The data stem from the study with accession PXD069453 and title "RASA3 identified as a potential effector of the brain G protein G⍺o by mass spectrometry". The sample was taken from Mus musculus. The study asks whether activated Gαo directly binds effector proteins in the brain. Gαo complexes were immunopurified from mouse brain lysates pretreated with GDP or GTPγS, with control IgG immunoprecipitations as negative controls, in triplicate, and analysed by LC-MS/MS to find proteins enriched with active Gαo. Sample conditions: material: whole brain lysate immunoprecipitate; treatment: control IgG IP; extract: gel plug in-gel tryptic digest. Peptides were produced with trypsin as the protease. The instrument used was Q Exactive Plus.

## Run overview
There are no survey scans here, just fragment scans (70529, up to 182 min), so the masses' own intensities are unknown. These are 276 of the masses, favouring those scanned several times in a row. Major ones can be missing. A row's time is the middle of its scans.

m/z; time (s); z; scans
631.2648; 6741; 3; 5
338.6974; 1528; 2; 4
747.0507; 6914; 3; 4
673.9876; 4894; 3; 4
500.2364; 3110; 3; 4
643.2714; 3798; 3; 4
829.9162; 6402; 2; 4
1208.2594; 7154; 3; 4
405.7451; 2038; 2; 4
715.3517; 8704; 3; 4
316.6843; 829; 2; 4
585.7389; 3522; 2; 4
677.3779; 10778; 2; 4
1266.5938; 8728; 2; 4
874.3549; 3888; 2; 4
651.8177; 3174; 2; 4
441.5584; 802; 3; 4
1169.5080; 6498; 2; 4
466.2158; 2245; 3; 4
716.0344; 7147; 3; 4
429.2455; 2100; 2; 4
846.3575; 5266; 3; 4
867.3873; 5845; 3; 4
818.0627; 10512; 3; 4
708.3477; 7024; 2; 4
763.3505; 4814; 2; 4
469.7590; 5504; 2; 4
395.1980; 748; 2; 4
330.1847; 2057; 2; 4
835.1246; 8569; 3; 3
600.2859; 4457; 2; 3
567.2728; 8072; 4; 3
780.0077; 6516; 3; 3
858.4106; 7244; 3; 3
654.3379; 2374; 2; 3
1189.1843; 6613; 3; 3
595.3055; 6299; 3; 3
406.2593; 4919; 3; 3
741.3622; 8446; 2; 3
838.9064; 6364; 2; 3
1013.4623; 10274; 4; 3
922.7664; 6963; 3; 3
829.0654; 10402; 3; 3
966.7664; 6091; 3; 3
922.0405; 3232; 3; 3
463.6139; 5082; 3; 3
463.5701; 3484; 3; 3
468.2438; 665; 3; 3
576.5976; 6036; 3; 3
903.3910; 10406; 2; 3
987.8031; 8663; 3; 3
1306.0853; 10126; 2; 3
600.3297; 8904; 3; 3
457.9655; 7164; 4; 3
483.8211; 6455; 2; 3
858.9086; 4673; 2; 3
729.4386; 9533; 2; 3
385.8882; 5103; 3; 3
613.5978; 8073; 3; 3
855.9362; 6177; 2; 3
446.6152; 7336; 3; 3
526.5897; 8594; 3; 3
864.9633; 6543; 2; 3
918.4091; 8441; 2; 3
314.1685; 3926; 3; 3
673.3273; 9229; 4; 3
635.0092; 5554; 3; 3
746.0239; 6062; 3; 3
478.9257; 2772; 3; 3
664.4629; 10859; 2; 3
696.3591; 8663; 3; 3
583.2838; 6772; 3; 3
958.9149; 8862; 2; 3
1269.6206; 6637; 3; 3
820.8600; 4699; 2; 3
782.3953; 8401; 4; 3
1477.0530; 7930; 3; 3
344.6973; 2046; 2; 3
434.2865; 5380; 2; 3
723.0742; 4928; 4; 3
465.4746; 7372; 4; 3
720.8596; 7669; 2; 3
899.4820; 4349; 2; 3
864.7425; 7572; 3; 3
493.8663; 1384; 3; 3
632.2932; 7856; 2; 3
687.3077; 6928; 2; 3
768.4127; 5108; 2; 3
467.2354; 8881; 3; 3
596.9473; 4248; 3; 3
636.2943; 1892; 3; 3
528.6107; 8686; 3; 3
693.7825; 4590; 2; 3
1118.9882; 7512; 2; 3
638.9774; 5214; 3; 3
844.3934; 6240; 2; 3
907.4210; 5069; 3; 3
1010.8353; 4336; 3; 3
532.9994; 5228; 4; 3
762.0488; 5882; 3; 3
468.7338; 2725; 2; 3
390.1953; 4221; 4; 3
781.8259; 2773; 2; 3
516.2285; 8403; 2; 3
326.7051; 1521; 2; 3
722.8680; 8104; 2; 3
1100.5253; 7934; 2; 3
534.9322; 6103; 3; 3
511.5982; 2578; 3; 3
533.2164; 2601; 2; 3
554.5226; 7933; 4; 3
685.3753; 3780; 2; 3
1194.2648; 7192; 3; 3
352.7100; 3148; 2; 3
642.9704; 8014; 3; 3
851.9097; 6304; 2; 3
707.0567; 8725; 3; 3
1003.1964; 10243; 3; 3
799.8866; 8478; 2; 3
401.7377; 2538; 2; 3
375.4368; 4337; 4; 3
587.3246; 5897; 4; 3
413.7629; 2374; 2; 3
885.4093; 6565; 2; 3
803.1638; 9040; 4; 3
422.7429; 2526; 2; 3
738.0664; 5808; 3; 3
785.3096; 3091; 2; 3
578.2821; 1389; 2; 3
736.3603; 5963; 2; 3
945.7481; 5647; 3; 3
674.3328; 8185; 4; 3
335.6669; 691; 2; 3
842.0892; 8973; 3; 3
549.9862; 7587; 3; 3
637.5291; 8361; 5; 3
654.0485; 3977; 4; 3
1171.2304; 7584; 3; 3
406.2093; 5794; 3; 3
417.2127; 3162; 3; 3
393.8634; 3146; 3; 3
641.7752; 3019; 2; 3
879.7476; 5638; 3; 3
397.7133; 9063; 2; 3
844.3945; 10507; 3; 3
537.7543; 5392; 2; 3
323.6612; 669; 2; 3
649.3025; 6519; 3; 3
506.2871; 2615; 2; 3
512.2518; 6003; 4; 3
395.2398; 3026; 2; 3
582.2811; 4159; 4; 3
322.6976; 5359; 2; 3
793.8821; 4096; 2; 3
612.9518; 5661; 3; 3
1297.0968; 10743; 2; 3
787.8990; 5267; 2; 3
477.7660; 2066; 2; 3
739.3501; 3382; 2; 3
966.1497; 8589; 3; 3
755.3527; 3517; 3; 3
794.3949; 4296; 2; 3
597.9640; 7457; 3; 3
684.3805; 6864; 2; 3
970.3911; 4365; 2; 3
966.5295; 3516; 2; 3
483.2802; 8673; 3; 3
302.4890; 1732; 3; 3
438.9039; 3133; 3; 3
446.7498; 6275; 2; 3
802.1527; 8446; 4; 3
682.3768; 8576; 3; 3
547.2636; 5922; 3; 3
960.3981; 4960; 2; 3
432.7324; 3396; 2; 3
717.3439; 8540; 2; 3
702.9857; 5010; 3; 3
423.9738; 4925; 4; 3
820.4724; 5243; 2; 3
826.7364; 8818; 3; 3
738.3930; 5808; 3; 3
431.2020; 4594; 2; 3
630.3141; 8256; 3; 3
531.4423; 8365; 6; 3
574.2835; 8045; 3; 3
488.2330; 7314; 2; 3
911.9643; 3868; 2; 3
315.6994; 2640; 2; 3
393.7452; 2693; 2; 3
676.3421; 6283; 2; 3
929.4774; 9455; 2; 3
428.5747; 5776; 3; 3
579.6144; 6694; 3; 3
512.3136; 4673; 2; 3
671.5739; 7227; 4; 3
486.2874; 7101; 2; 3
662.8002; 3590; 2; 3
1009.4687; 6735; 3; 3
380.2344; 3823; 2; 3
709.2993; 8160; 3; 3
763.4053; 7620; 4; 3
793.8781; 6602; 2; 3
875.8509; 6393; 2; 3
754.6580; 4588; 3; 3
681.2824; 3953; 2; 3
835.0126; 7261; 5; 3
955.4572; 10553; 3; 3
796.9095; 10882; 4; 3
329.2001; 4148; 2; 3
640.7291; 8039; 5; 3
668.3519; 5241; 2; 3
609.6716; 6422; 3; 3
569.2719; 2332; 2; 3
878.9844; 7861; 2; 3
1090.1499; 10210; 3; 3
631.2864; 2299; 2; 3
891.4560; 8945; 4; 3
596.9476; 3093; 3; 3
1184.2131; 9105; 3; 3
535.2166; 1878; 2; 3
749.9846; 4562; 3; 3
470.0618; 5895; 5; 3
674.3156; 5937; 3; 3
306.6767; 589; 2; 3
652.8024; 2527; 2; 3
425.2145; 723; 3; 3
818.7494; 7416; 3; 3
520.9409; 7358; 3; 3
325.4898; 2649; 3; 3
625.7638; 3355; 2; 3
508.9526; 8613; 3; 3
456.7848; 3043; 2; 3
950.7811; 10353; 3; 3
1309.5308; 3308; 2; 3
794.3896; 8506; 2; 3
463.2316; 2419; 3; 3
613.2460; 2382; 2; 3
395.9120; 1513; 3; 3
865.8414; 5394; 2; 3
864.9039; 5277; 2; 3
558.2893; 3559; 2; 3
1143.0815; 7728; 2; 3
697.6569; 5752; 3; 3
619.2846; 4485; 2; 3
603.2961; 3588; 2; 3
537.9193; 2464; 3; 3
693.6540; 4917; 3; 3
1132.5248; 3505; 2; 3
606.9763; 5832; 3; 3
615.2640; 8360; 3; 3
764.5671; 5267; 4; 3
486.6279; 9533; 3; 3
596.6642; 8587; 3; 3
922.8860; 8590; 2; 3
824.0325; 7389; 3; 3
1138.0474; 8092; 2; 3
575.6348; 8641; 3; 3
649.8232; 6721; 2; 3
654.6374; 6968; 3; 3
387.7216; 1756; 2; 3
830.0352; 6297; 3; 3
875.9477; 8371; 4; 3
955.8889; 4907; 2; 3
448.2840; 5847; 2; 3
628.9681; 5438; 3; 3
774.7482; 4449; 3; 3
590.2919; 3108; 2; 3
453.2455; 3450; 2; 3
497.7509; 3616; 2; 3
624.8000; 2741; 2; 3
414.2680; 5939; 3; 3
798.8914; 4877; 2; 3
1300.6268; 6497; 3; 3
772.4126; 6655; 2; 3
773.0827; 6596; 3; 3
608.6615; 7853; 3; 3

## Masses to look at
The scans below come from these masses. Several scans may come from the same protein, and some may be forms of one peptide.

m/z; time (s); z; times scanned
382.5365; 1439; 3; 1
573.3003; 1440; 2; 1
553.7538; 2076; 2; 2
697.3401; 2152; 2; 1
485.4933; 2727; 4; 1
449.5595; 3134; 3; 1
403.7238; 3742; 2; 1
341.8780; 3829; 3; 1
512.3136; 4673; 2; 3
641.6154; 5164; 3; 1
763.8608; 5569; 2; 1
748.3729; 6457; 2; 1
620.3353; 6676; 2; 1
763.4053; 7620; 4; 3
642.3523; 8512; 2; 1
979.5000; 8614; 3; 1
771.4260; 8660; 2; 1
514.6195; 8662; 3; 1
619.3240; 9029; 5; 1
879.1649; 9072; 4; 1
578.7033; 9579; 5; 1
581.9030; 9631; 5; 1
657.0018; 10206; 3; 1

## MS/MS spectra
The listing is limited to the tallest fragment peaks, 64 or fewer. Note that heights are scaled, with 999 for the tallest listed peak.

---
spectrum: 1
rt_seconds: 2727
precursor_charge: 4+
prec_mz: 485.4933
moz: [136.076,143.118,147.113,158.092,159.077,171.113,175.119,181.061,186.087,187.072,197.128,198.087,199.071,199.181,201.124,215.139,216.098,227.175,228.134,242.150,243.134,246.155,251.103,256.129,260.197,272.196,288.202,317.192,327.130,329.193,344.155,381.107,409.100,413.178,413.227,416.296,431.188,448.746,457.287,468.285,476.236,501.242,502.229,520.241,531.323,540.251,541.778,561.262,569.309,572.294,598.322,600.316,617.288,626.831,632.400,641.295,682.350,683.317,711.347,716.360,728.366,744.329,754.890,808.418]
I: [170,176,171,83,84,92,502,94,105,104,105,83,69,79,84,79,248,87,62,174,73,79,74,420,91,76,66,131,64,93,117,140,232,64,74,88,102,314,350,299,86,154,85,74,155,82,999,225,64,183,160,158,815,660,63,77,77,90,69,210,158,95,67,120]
Sequence: SQQSAGQGLGEAPRPHYR
Confidence: very strong
Protein: Breakpoint cluster region protein (Bcr, Q6PAJ1)
Marked peaks:
ion	m/z
imm. Y	136.076
int GL-CO	143.118
y1-NH3	158.092
int SA	159.077
int GL	171.113
y1	175.119
int GQ	186.087
int GE	187.072
b2-H2O	198.087
b2-NH3	199.071
b2	216.098
int GLG	228.134
b3-NH3	327.130
b3	344.155
b4-H2O	413.178
y6 2+	413.227
b4	431.188
y7 2+	448.746
b5	502.229
y9 2+	541.778
y4	572.294
y10 2+	598.322
y11 2+	626.831
y12-NH3 2+	682.350
b8	744.329
y14 2+	754.890
y6-NH3	808.418

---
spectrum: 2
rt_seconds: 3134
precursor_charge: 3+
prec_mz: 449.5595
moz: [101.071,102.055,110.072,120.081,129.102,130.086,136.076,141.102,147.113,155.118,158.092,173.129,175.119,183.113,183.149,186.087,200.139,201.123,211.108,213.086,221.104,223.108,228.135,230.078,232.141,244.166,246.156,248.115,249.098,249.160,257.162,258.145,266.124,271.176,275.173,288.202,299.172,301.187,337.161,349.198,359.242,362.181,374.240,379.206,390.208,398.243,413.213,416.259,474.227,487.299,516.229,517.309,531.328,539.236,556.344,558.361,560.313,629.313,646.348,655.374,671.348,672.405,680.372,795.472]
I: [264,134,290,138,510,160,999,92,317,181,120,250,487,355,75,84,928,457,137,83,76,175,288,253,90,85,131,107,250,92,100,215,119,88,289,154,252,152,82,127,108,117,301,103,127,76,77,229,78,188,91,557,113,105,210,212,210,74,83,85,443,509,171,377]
Sequence: QHLC[Carbamidomethyl]QYTQLR
Confidence: very strong
Protein: Growth arrest-specific protein 7 (Gas7, Q60780)
Marked peaks:
ion	m/z
a1	101.071
imm. H	110.072
imm. Y	136.076
y1-NH3	158.092
y1	175.119
b2-H2O	248.115
b2-NH3	249.098
b2	266.124
y2-NH3	271.176
y2	288.202
b3-NH3	362.181
b3	379.206
y3	416.259
y4	517.309
b4	539.236
y5	680.372

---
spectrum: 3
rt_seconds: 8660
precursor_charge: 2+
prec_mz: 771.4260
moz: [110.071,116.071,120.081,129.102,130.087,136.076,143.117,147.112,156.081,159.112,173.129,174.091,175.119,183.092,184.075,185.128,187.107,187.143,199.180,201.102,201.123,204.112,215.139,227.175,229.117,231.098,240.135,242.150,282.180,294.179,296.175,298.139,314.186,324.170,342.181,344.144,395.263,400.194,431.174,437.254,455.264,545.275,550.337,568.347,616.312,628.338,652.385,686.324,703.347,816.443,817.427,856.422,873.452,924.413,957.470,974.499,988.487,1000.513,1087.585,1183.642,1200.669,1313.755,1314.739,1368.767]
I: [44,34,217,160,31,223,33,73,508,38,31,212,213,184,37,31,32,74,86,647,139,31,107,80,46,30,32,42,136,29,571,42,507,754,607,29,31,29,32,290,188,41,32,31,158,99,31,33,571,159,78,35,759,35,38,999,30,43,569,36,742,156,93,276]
Sequence: [Acetyl]-WLLLTGISAQQNR
Confidence: strong
Protein: Clathrin heavy chain 1 (Cltc, Q68FD5)
Marked peaks:
ion	m/z
int IS-CO	173.129
y1	175.119
int LT-CO	187.143
int LL-CO	199.180
a1	201.102
int IS	201.123
int LT	215.139
int LL	227.175
a2	314.186
b2-H2O	324.170
b2	342.181
y3-NH3	400.194
b3-H2O	437.254
b3	455.264
y4	545.275
b4-H2O	550.337
b4	568.347
y5	616.312
y6-NH3	686.324
y6	703.347
y8-NH3	856.422
y8	873.452
y9-NH3	957.470
y9	974.499
y10	1087.585
y11-NH3	1183.642
y11	1200.669
y12	1313.755

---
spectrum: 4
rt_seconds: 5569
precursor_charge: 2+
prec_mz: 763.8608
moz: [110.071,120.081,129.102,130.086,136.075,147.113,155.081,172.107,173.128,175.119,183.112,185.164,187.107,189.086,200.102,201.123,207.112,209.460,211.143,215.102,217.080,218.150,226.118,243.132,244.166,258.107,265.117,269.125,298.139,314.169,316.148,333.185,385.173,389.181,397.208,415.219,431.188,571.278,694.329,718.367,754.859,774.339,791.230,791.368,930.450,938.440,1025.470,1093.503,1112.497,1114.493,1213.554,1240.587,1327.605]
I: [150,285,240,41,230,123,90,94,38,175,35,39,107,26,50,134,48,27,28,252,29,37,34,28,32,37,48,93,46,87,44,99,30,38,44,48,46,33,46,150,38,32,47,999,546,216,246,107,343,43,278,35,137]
Sequence: VDVTSSFPMTETGR
Confidence: very strong
Protein: a variant or close relative of DISP complex protein LRCH3 (Lrch3, Q8BVU0)
Marked peaks:
ion	m/z
imm. F	120.081
int VT-CO	173.128
y1	175.119
int VT-H2O	183.112
a2	187.107
int TS	189.086
int VT	201.123
b2	215.102
int DVT-H2O	298.139
b3	314.169
int DVT	316.148
y3	333.185
b4-H2O	397.208
b4	415.219
b6-H2O	571.278
y6	694.329
prec-H2O 2+	754.859
y7-NH3	774.339
y7	791.368
y8	938.440
y9	1025.470
y10	1112.497
y11	1213.554

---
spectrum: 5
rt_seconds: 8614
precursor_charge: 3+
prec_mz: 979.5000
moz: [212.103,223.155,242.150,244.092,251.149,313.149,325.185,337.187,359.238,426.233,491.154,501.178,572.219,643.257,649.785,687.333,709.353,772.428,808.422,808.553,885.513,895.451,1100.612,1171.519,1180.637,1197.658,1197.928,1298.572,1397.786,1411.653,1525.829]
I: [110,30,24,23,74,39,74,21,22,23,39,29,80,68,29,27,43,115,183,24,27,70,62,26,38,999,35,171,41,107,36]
Sequence: HLTELDVSC[Carbamidomethyl]NEIQTVPSQIGNLEALR
Confidence: strong
Protein: DISP complex protein LRCH3 (Lrch3, Q8BVU0)
Marked peaks:
ion	m/z
a2	223.155
int IQ	242.150
int NE	244.092
b2	251.149
int PSQ	313.149
y3	359.238
int QTVP	426.233
int SC[Carbamidomethyl]NE	491.154
b11 2+	649.785
b6	709.353
y7	772.428
b7	808.422
y8	885.513
b8	895.451
y10	1100.612
y11-NH3	1180.637
y11	1197.658
b11	1298.572
y13	1397.786
b12	1411.653
y14	1525.829

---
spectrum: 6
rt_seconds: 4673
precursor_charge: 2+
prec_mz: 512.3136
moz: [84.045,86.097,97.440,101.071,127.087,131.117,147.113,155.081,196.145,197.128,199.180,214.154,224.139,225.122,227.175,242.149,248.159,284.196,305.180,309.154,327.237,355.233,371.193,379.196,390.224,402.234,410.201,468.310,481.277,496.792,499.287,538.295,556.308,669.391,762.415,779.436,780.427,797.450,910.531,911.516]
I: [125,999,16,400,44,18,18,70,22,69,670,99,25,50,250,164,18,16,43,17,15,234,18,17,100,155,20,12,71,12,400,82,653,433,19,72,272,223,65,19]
Sequence: ILQLGPPGTK
Confidence: very strong
Protein: Isoform 2 of Ankyrin-2 (Ank2, Q8C8R3-2)
Marked peaks:
ion	m/z
imm. Q-NH3	84.045
imm. L/I	86.097
imm. Q	101.071
int GP-CO	127.087
y1	147.113
int GP	155.081
a2	199.180
int LQ-CO	214.154
b2	227.175
int LQ	242.149
y2	248.159
y3	305.180
int GPPG	309.154
a3	327.237
b3	355.233
y8-H2O 2+	390.224
y4	402.234
y5-H2O	481.277
y5	499.287
y6-H2O	538.295
y6	556.308
y7	669.391
y8-H2O	779.436
y8-NH3	780.427
y8	797.450
y9	910.531

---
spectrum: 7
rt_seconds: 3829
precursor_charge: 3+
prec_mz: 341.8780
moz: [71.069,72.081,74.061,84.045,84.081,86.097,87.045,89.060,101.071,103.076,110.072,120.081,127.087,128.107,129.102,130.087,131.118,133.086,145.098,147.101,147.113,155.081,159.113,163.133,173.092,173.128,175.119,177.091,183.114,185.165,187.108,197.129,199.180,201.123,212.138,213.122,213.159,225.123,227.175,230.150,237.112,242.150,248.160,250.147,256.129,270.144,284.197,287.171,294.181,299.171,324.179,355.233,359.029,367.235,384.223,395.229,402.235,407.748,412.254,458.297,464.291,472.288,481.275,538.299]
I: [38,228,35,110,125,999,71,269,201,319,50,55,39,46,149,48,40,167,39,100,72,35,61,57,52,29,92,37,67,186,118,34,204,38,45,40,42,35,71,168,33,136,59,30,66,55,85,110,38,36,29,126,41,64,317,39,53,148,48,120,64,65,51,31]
Same neutral mass as scan 6, at another charge, but 14 min earlier. Shared peaks include that scan's b2, b3, y1, y2 and y4.
Sequence: ILQLGPPGTK
Confidence: very strong
Protein: Isoform 2 of Ankyrin-2 (Ank2, Q8C8R3-2)
Marked peaks:
ion	m/z
y1 2+	74.061
imm. Q-NH3	84.045
imm. K-NH3	84.081
imm. L/I	86.097
imm. Q	101.071
y1-H2O	129.102
y1-NH3	130.087
y1	147.113
a2	199.180
b2	227.175
y2-H2O	230.150
y2	248.160
y5 2+	250.147
int PGT	256.129
y6-NH3 2+	270.144
y3-H2O	287.171
int QLG	299.171
b3	355.233
y4-H2O	384.223
y4	402.235
int LQLG	412.254
y5-H2O	481.275
y6-H2O	538.299

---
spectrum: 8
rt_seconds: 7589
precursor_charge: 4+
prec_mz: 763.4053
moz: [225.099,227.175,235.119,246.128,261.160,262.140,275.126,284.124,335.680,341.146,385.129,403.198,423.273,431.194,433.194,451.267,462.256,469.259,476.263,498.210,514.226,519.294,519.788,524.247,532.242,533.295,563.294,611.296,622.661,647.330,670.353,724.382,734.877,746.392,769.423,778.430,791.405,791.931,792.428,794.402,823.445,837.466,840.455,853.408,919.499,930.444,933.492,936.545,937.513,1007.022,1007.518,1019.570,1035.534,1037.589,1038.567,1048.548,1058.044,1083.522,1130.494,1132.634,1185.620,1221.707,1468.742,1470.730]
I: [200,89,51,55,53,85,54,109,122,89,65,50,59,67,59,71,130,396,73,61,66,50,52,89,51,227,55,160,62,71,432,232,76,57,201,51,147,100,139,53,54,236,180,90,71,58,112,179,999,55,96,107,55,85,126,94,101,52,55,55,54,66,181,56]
Sequence: LLSHC[Carbamidomethyl]LLVTLASHHPADFTPAVHASLDK
Confidence: very strong
Protein: Hemoglobin subunit alpha (Hba, P01942) (or a close relative)
Marked peaks:
ion	m/z
int SH	225.099
b2	227.175
int HP	235.119
y2	262.140
int HH	275.126
int PAD	284.124
y6 2+	335.680
int SHC[Carbamidomethyl]	385.129
a4	423.273
int PADF	431.194
int ASHH	433.194
b4	451.267
y4	462.256
y9 2+	469.259
int PAVHA	476.263
b9 2+	519.294
y10 2+	519.788
int PADFT	532.242
y5	533.295
int PAVHAS	563.294
b5	611.296
b17 3+	622.661
y6	670.353
b6	724.382
y14 2+	734.877
y7	769.423
b14 2+	791.931
b14 2+ M+1	792.428
y15-H2O 2+	794.402
b7	837.466
y8	840.455
y9-H2O	919.499
b17 2+	933.492
b8	936.545
y9	937.513
b18 2+	1007.022
y19 2+	1007.518
b9-H2O	1019.570
b9	1037.589
y10	1038.567
b19-H2O 2+	1048.548
y20 2+	1058.044
y11	1185.620
b11	1221.707
y14	1468.742

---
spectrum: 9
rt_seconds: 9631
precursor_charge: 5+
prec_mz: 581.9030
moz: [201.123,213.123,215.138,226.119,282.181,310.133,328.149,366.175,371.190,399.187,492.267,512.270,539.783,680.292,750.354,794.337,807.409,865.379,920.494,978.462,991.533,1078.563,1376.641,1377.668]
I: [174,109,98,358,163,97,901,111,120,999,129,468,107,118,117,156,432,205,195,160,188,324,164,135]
Sequence: [Acetyl]-VADALANAAGHLDDLPGALSALSDLHAHK
Confidence: weak
Protein: a variant or close relative of Hemoglobin subunit alpha (Hba, P01942), if the peptide is right
Marked peaks:
ion	m/z
int LS	201.123
b2	213.123
int PGA	226.119
b3	328.149
int HLD	366.175
a4	371.190
b4	399.187
y4	492.267
b5	512.270
y10 2+	539.783
y7	807.409
y8	920.494
y9	991.533
y10	1078.563
b14	1376.641

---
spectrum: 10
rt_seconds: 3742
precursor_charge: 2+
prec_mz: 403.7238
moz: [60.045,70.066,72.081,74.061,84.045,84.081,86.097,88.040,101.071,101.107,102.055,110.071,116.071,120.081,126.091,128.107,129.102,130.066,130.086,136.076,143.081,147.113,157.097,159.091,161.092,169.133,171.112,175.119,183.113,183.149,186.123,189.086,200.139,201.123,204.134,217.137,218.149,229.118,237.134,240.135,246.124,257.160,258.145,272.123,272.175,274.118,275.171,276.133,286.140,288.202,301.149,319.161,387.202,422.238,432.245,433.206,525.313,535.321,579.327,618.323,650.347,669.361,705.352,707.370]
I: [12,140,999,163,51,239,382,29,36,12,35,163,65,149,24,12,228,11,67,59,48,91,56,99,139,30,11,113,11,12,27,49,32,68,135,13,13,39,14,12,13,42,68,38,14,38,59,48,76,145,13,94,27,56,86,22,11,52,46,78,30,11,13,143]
Sequence: VGDLFQK
Confidence: very strong
Protein: Breakpoint cluster region protein (Bcr, Q6PAJ1)
Marked peaks:
ion	m/z
imm. V	72.081
imm. Q-NH3	84.045
imm. K-NH3	84.081
imm. L/I	86.097
imm. D	88.040
imm. Q	101.071
imm. K	101.107
imm. F	120.081
a2	129.102
y1-NH3	130.086
y1	147.113
b2	157.097
int DL-CO	201.123
int DL	229.118
y2-H2O	257.160
y2-NH3	258.145
b3	272.123
y2	275.171
int FQ	276.133
int GDL	286.140
y3	422.238
int GDLF	433.206
y4	535.321
y5	650.347
y6	707.370

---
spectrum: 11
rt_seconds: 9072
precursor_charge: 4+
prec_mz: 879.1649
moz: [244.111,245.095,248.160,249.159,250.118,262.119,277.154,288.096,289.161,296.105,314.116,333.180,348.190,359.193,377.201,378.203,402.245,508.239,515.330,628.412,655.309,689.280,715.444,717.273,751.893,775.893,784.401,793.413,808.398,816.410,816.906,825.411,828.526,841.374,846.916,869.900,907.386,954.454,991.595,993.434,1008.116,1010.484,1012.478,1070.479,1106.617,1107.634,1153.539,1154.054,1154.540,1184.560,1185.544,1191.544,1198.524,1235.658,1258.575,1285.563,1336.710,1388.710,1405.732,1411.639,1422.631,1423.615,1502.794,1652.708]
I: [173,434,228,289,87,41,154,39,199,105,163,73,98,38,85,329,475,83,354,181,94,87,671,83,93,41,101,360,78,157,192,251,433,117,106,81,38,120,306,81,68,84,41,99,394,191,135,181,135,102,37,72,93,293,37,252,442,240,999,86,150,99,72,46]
Sequence: unidentified

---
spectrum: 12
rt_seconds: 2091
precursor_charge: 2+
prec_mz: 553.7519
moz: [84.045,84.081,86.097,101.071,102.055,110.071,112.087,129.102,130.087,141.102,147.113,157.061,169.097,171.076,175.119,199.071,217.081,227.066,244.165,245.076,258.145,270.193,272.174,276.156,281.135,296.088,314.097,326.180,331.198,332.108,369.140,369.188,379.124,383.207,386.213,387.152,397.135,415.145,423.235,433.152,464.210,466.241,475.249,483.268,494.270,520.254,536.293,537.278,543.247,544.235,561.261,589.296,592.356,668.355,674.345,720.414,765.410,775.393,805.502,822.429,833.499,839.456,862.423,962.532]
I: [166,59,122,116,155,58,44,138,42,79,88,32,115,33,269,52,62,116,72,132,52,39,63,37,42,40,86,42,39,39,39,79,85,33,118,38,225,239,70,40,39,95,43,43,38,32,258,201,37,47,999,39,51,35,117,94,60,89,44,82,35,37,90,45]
Sequence: [Acetyl]-SDSTIPSSDR
Confidence: strong
Protein: Isoform 2 of Ankyrin-2 (Ank2, Q8C8R3-2)
Marked peaks:
ion	m/z
imm. L/I	86.097
a1	102.055
imm. R-NH3	112.087
y1	175.119
a2	217.081
b2-H2O	227.066
b2	245.076
y5 2+	281.135
b3-H2O	314.097
b3	332.108
int PSSD	387.152
b4-H2O	415.145
b4	433.152
y4	464.210
y5-H2O	543.247
y5-NH3	544.235
y5	561.261
y6	674.345
y7	775.393
y8	862.423

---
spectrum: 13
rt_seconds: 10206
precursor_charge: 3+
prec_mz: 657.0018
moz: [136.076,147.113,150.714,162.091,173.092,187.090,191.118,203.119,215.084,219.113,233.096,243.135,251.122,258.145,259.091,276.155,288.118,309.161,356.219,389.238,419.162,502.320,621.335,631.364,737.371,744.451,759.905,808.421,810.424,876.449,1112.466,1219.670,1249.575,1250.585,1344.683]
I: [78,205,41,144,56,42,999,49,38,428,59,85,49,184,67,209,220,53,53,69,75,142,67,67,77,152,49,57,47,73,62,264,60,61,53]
Sequence: AFMTADLPNELIELLEK, carrying a sodium ion in place of a proton (+21.982 Da) at an undetermined site
Confidence: strong
Protein: Clathrin heavy chain 1 (Cltc, Q68FD5)
Marked peaks:
ion	m/z
y1	147.113
int TA	173.092
a2	191.118
int MT-H2O	215.084
b2	219.113
int MT	233.096
int IE	243.135
y2-H2O	258.145
y2	276.155
int TAD	288.118
int LIE	356.219
y3	389.238
int MTAD	419.162
y4	502.320
y5	631.364
y6	744.451
y13 2+	759.905
y14 2+	810.424
b10	1112.466

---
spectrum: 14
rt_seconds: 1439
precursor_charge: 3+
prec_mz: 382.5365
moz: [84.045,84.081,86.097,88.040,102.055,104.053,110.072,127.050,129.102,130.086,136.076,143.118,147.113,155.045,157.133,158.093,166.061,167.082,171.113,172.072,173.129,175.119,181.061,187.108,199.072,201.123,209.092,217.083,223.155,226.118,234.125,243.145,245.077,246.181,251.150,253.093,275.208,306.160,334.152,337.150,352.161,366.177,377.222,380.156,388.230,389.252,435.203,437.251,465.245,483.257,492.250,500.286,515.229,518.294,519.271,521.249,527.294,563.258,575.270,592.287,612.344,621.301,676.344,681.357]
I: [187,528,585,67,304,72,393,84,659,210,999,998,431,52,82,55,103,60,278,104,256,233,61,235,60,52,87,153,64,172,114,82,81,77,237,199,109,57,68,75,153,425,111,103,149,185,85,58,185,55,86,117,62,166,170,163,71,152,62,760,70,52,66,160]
Sequence: LHDVYENKK
Confidence: very strong
Protein: Serine/threonine-protein kinase BRSK1 (Brsk1, Q5RJI5) (or a close relative)
Marked peaks:
ion	m/z
imm. E-H2O	84.045
imm. K-NH3	84.081
imm. L/I	86.097
imm. D	88.040
imm. E	102.055
imm. H	110.072
y1-H2O	129.102
y1-NH3	130.086
imm. Y	136.076
y1	147.113
a2	223.155
b2	251.150
y2	275.208
int HDV	352.161
b3	366.177
y3	389.252
a4	437.251
b4	465.245
y4-H2O	500.286
int HDVY	515.229
y4	518.294
y5	681.357

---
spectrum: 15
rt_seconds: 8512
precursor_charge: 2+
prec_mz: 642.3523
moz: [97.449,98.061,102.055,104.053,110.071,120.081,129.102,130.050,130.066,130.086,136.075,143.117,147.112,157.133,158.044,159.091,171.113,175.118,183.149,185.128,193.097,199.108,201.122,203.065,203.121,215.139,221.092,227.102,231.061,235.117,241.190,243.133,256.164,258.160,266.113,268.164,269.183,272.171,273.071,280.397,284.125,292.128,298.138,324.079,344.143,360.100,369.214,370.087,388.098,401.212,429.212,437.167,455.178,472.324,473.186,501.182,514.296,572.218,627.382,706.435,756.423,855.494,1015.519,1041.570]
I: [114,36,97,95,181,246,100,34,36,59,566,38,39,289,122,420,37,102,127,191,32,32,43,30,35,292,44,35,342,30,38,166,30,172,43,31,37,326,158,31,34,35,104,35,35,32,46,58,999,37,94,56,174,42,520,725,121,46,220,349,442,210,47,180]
Sequence: LEWVEIIEPR
Confidence: very strong
Protein: Rho GTPase-activating protein 39 (Arhgap39, P59281)
Marked peaks:
ion	m/z
imm. E	102.055
imm. W	159.091
y1	175.118
a2	215.139
b2	243.133
y2	272.171
y3	401.212
b3	429.212
y4	514.296
y5	627.382
y6	756.423
y7	855.494
y8	1041.570

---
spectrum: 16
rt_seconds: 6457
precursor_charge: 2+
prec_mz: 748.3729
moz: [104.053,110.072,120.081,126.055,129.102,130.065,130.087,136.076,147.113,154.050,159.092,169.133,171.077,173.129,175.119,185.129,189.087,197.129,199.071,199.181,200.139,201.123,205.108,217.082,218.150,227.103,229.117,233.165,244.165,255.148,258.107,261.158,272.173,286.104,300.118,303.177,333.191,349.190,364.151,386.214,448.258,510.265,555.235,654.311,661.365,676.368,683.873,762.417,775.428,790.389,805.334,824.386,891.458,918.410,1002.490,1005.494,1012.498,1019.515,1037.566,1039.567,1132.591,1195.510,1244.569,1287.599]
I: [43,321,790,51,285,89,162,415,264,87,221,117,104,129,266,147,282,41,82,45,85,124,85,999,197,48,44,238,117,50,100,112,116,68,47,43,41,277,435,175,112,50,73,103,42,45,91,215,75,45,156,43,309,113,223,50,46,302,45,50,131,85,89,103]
Sequence: SEFLQESNLVMAK
Confidence: strong
Protein: Tetratricopeptide repeat protein 7B (Ttc7b, E9Q6P5)
Marked peaks:
ion	m/z
imm. M	104.053
imm. F	120.081
y1-H2O	129.102
y1-NH3	130.087
y1	147.113
a2	189.087
b2-H2O	199.071
y2-H2O	200.139
y2-NH3	201.123
b2	217.082
y2	218.150
int FL-CO	233.165
int QE	258.107
int FL	261.158
y3	349.190
b3	364.151
y4	448.258
y9 2+	510.265
y7	762.417
y8	891.458
y9-NH3	1002.490
y9	1019.515
y10	1132.591

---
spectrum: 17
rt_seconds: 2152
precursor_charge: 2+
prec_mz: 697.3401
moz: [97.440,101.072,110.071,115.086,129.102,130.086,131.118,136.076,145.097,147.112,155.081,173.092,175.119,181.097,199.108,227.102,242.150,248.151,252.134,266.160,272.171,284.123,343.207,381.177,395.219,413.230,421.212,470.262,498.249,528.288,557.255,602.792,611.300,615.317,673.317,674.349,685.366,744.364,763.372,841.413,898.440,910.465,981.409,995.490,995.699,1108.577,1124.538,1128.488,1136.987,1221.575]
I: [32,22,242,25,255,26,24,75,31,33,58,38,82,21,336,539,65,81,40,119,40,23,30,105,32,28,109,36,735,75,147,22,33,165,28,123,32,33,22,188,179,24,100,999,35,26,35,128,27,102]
Sequence: ATPEPGPESGQAPR
Confidence: very strong
Protein: C2 calcium-dependent domain-containing protein 4C (C2cd4c, Q5HZI2)
Marked peaks:
ion	m/z
imm. Q	101.072
a2	145.097
b2-H2O	155.081
b2	173.092
y1	175.119
int TP-H2O	181.097
int TP	199.108
int PE	227.102
a3	242.150
b3-H2O	252.134
y2	272.171
int EPG	284.123
y3	343.207
b4-H2O	381.177
y8 2+	421.212
y10 2+	498.249
y5	528.288
y12 2+	611.300
y6	615.317
y7	744.364
y8	841.413
y9	898.440
y10	995.490
y11	1124.538
y12	1221.575

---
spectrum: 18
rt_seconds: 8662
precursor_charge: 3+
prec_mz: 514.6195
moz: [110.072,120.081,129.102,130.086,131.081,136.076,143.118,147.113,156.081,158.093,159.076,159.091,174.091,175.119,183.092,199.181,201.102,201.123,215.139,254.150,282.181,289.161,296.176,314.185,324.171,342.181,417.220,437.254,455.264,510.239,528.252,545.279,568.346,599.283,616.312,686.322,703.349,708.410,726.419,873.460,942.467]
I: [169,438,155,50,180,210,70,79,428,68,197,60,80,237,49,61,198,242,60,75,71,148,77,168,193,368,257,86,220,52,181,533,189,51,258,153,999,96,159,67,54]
Same neutral mass as scan 3, in a different charge state and at about the same time. Recurring here: scan 3's b2, b3, b4, y1, y4, y5, y6 and y8.
Sequence: [Acetyl]-WLLLTGISAQQNR
Confidence: strong
Protein: Clathrin heavy chain 1 (Cltc, Q68FD5)
Marked peaks:
ion	m/z
int TG-CO	131.081
y1-NH3	158.093
int TG	159.076
imm. W	159.091
y1	175.119
a1	201.102
int IS	201.123
int LT	215.139
y2	289.161
a2	314.185
b2-H2O	324.171
b2	342.181
y3	417.220
b3-H2O	437.254
b3	455.264
y4-NH3	528.252
y4	545.279
b4	568.346
y5-NH3	599.283
y5	616.312
y6-NH3	686.322
y6	703.349
b6-H2O	708.410
b6	726.419
y8	873.460

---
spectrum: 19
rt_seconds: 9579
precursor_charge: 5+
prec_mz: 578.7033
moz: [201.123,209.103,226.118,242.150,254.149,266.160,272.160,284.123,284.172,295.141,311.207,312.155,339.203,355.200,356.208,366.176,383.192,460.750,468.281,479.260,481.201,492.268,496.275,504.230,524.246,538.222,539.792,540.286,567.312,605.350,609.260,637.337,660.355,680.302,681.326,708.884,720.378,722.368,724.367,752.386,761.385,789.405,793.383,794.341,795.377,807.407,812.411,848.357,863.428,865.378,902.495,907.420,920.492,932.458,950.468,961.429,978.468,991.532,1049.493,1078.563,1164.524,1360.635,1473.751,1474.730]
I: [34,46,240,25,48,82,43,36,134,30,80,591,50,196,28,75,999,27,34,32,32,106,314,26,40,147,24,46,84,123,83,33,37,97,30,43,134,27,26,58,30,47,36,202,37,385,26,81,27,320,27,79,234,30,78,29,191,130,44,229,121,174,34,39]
Sequence: [Delta:H(2)C(2)]-VADALANAAGHLDDLPGALSALSDLHAHK
Confidence: strong
Protein: a variant or close relative of Hemoglobin subunit alpha (Hba, P01942)
Marked peaks:
ion	m/z
int LS	201.123
int HA	209.103
int PGA	226.118
int GAL	242.150
int ALS-H2O	254.149
y2-H2O	266.160
int ALS	272.160
y2	284.172
b3	312.155
int LPGA	339.203
a4	355.200
int HLD	366.176
b4	383.192
y8 2+	460.750
a5	468.281
int HLDD	481.201
y4	492.268
b5	496.275
b6	567.312
y5	605.350
y13 2+	660.355
y14 2+	708.884
y6	720.378
b8	752.386
y7-H2O	789.405
y7	807.407
b10-NH3	863.428
y8	920.492
y9	991.532
y10	1078.563
b14	1360.635

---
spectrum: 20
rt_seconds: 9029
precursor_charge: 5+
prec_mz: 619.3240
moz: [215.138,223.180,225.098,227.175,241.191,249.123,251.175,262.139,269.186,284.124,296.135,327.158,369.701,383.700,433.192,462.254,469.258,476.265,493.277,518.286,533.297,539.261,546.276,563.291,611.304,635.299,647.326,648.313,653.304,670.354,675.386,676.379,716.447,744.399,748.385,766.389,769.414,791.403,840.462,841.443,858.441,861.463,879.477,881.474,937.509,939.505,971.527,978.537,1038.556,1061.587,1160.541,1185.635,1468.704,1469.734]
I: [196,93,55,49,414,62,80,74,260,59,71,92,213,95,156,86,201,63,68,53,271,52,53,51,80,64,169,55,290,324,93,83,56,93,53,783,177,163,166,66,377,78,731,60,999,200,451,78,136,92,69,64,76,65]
Against scan 8, the neutral mass is about 41.99 Da heavier. Recurring here: scan 8's y5, y6, y7, y8, y9, y9 2+, y10 and y11. Shifted by that mass: that scan's b6 to 766.389, b7 to 879.477, b8 to 978.537.
Sequence: [Acetyl]-LLSHC[Carbamidomethyl]LLVTLASHHPADFTPAVHASLDK
Confidence: strong
Protein: Hemoglobin subunit alpha (Hba, P01942) (or a close relative)
Marked peaks:
ion	m/z
int TL	215.138
int SH	225.098
int LL	227.175
a2	241.191
int FT	249.123
b2-H2O	251.175
y2	262.139
b2	269.186
int PAD	284.124
int ASH	296.135
b5 2+	327.158
b6 2+	383.700
int ASHH	433.192
y4	462.254
y9 2+	469.258
b4	493.277
y5	533.297
int PAVHAS	563.291
b5-H2O	635.299
b5	653.304
y6	670.354
b13 2+	744.399
b6-H2O	748.385
b6	766.389
y7	769.414
y8	840.462
b15 2+	861.463
b7	879.477
y9	937.509
b8	978.537
y10	1038.556
b9-H2O	1061.587
y11	1185.635

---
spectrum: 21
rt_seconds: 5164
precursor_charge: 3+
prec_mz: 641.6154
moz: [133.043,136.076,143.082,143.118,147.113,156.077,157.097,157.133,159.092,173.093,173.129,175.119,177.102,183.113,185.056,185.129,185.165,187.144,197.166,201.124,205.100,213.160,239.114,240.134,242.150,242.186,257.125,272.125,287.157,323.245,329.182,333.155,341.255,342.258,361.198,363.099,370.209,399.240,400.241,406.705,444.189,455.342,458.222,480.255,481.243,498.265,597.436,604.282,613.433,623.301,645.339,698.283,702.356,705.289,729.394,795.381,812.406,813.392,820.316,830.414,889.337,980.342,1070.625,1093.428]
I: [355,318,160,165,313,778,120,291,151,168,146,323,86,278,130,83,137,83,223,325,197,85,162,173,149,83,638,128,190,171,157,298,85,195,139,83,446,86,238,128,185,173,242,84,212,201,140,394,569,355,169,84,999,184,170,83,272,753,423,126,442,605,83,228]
Sequence: not identified

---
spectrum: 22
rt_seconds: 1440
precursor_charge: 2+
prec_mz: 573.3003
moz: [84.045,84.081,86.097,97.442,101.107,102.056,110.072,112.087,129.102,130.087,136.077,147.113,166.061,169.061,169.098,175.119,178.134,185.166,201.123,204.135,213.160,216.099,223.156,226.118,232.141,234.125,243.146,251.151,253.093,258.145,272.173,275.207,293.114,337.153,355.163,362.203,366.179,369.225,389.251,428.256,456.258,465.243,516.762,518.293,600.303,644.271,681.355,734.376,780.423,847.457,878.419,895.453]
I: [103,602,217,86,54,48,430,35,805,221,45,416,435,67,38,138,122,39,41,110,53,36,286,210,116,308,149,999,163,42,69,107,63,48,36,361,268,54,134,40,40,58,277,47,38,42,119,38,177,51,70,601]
The same neutral mass as scan 14, at another charge and at about the same time. The peaks in common include that scan's b2, b3, b4, y1, y2, y3, y4 and y5.
Sequence: LHDVYENKK
Confidence: very strong
Protein: Serine/threonine-protein kinase BRSK1 (Brsk1, Q5RJI5) (or a close relative)
Marked peaks:
ion	m/z
imm. E-H2O	84.045
imm. K-NH3	84.081
imm. L/I	86.097
imm. K	101.107
imm. E	102.056
imm. H	110.072
y1-H2O	129.102
y1-NH3	130.087
imm. Y	136.077
y1	147.113
a2	223.156
int NK	243.146
b2	251.151
int HD	253.093
y2	275.207
int YE	293.114
b3	366.179
y3	389.251
b4	465.243
y8 2+	516.762
y4	518.293
y5	681.355
y6	780.423
y7-NH3	878.419
y7	895.453

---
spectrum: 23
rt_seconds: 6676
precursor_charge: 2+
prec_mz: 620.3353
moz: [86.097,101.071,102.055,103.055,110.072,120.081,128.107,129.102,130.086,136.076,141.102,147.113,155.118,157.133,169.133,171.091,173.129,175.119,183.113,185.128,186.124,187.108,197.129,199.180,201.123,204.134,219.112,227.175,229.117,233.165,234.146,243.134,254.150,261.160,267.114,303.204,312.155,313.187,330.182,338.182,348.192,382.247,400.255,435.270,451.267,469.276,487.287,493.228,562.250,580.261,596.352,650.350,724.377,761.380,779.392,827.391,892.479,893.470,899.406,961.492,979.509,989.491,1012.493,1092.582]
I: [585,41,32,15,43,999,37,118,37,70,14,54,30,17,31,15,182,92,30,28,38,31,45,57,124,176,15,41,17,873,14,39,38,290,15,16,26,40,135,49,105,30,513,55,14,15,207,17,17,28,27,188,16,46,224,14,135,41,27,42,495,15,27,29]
Sequence: FLSLEYSPVGK
Confidence: very strong
Protein: Rho GTPase-activating protein 39 (Arhgap39, P59281)
Marked peaks:
ion	m/z
imm. L/I	86.097
imm. E	102.055
imm. F	120.081
y1-H2O	129.102
y1-NH3	130.086
imm. Y	136.076
y1	147.113
int PV-CO	169.133
int LS-CO	173.129
int LS-H2O	183.113
y2-H2O	186.124
y2-NH3	187.108
int PV	197.129
int LS	201.123
y2	204.134
a2	233.165
int LE	243.134
int PVG	254.150
b2	261.160
y3	303.204
b3-H2O	330.182
b3	348.192
y4-H2O	382.247
y4	400.255
y5-H2O	469.276
y5	487.287
int SLEY	493.228
y6	650.350
y7-H2O	761.380
y7	779.392
y8	892.479
y9-H2O	961.492
y9	979.509

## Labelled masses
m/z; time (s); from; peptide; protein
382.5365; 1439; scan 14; LHDVYENKK; Brsk1 (or a close relative)
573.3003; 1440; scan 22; LHDVYENKK; Brsk1 (or a close relative)
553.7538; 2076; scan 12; [Acetyl]-SDSTIPSSDR; Ank2
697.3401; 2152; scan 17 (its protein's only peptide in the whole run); ATPEPGPESGQAPR; C2cd4c (rests on one peptide)
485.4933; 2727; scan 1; SQQSAGQGLGEAPRPHYR; Bcr
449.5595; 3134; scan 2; QHLC[Carbamidomethyl]QYTQLR; Gas7
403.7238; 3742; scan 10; VGDLFQK; Bcr
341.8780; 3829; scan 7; ILQLGPPGTK; Ank2
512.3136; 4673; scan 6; ILQLGPPGTK; Ank2
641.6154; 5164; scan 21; no label; -
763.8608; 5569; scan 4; VDVTSSFPMTETGR; a variant or close relative of Lrch3
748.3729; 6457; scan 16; SEFLQESNLVMAK; Ttc7b
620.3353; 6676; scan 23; FLSLEYSPVGK; Arhgap39
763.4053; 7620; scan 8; LLSHC[Carbamidomethyl]LLVTLASHHPADFTPAVHASLDK; Hba (or a close relative)
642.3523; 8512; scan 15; LEWVEIIEPR; Arhgap39
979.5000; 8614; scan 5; HLTELDVSC[Carbamidomethyl]NEIQTVPSQIGNLEALR; Lrch3
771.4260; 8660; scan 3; [Acetyl]-WLLLTGISAQQNR; Cltc
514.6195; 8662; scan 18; [Acetyl]-WLLLTGISAQQNR; Cltc
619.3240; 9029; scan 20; [Acetyl]-LLSHC[Carbamidomethyl]LLVTLASHHPADFTPAVHASLDK; Hba (or a close relative)
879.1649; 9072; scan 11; no label; -
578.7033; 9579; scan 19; [Delta:H(2)C(2)]-VADALANAAGHLDDLPGALSALSDLHAHK; a variant or close relative of Hba
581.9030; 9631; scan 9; [Acetyl]-VADALANAAGHLDDLPGALSALSDLHAHK (only a guess); a variant or close relative of Hba, if the peptide is right
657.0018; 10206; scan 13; AFMTADLPNELIELLEK with a sodium ion in place of a proton (+21.982 Da); the site is not settled; Cltc

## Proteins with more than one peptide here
- Scans 1 and 10: 2 peptides of Breakpoint cluster region protein (Bcr, Q6PAJ1). These scans cover residues 216-233 and 576-582 of its 1270 residues.
- Scans 3, 13 and 18: 2 peptides of Clathrin heavy chain 1 (Cltc, Q68FD5). These scans cover residues 164-176 and 994-1010 of its 1675 residues.
- Scans 4 and 5: 2 peptides of DISP complex protein LRCH3 (Lrch3, Q8BVU0) or of its close relatives.
- Scans 6, 7 and 12: 2 peptides of Isoform 2 of Ankyrin-2 (Ank2, Q8C8R3-2). These scans cover residues 892-901 and 1058-1067 of its 3926 residues.
- Scans 8, 19 and 20: 2 peptides of Hemoglobin subunit alpha (Hba, P01942) or of its close relatives. Scan 9 may belong here too.
- Scans 15 and 23: 2 peptides of Rho GTPase-activating protein 39 (Arhgap39, P59281). These scans cover residues 28-37 and 378-388 of its 1107 residues.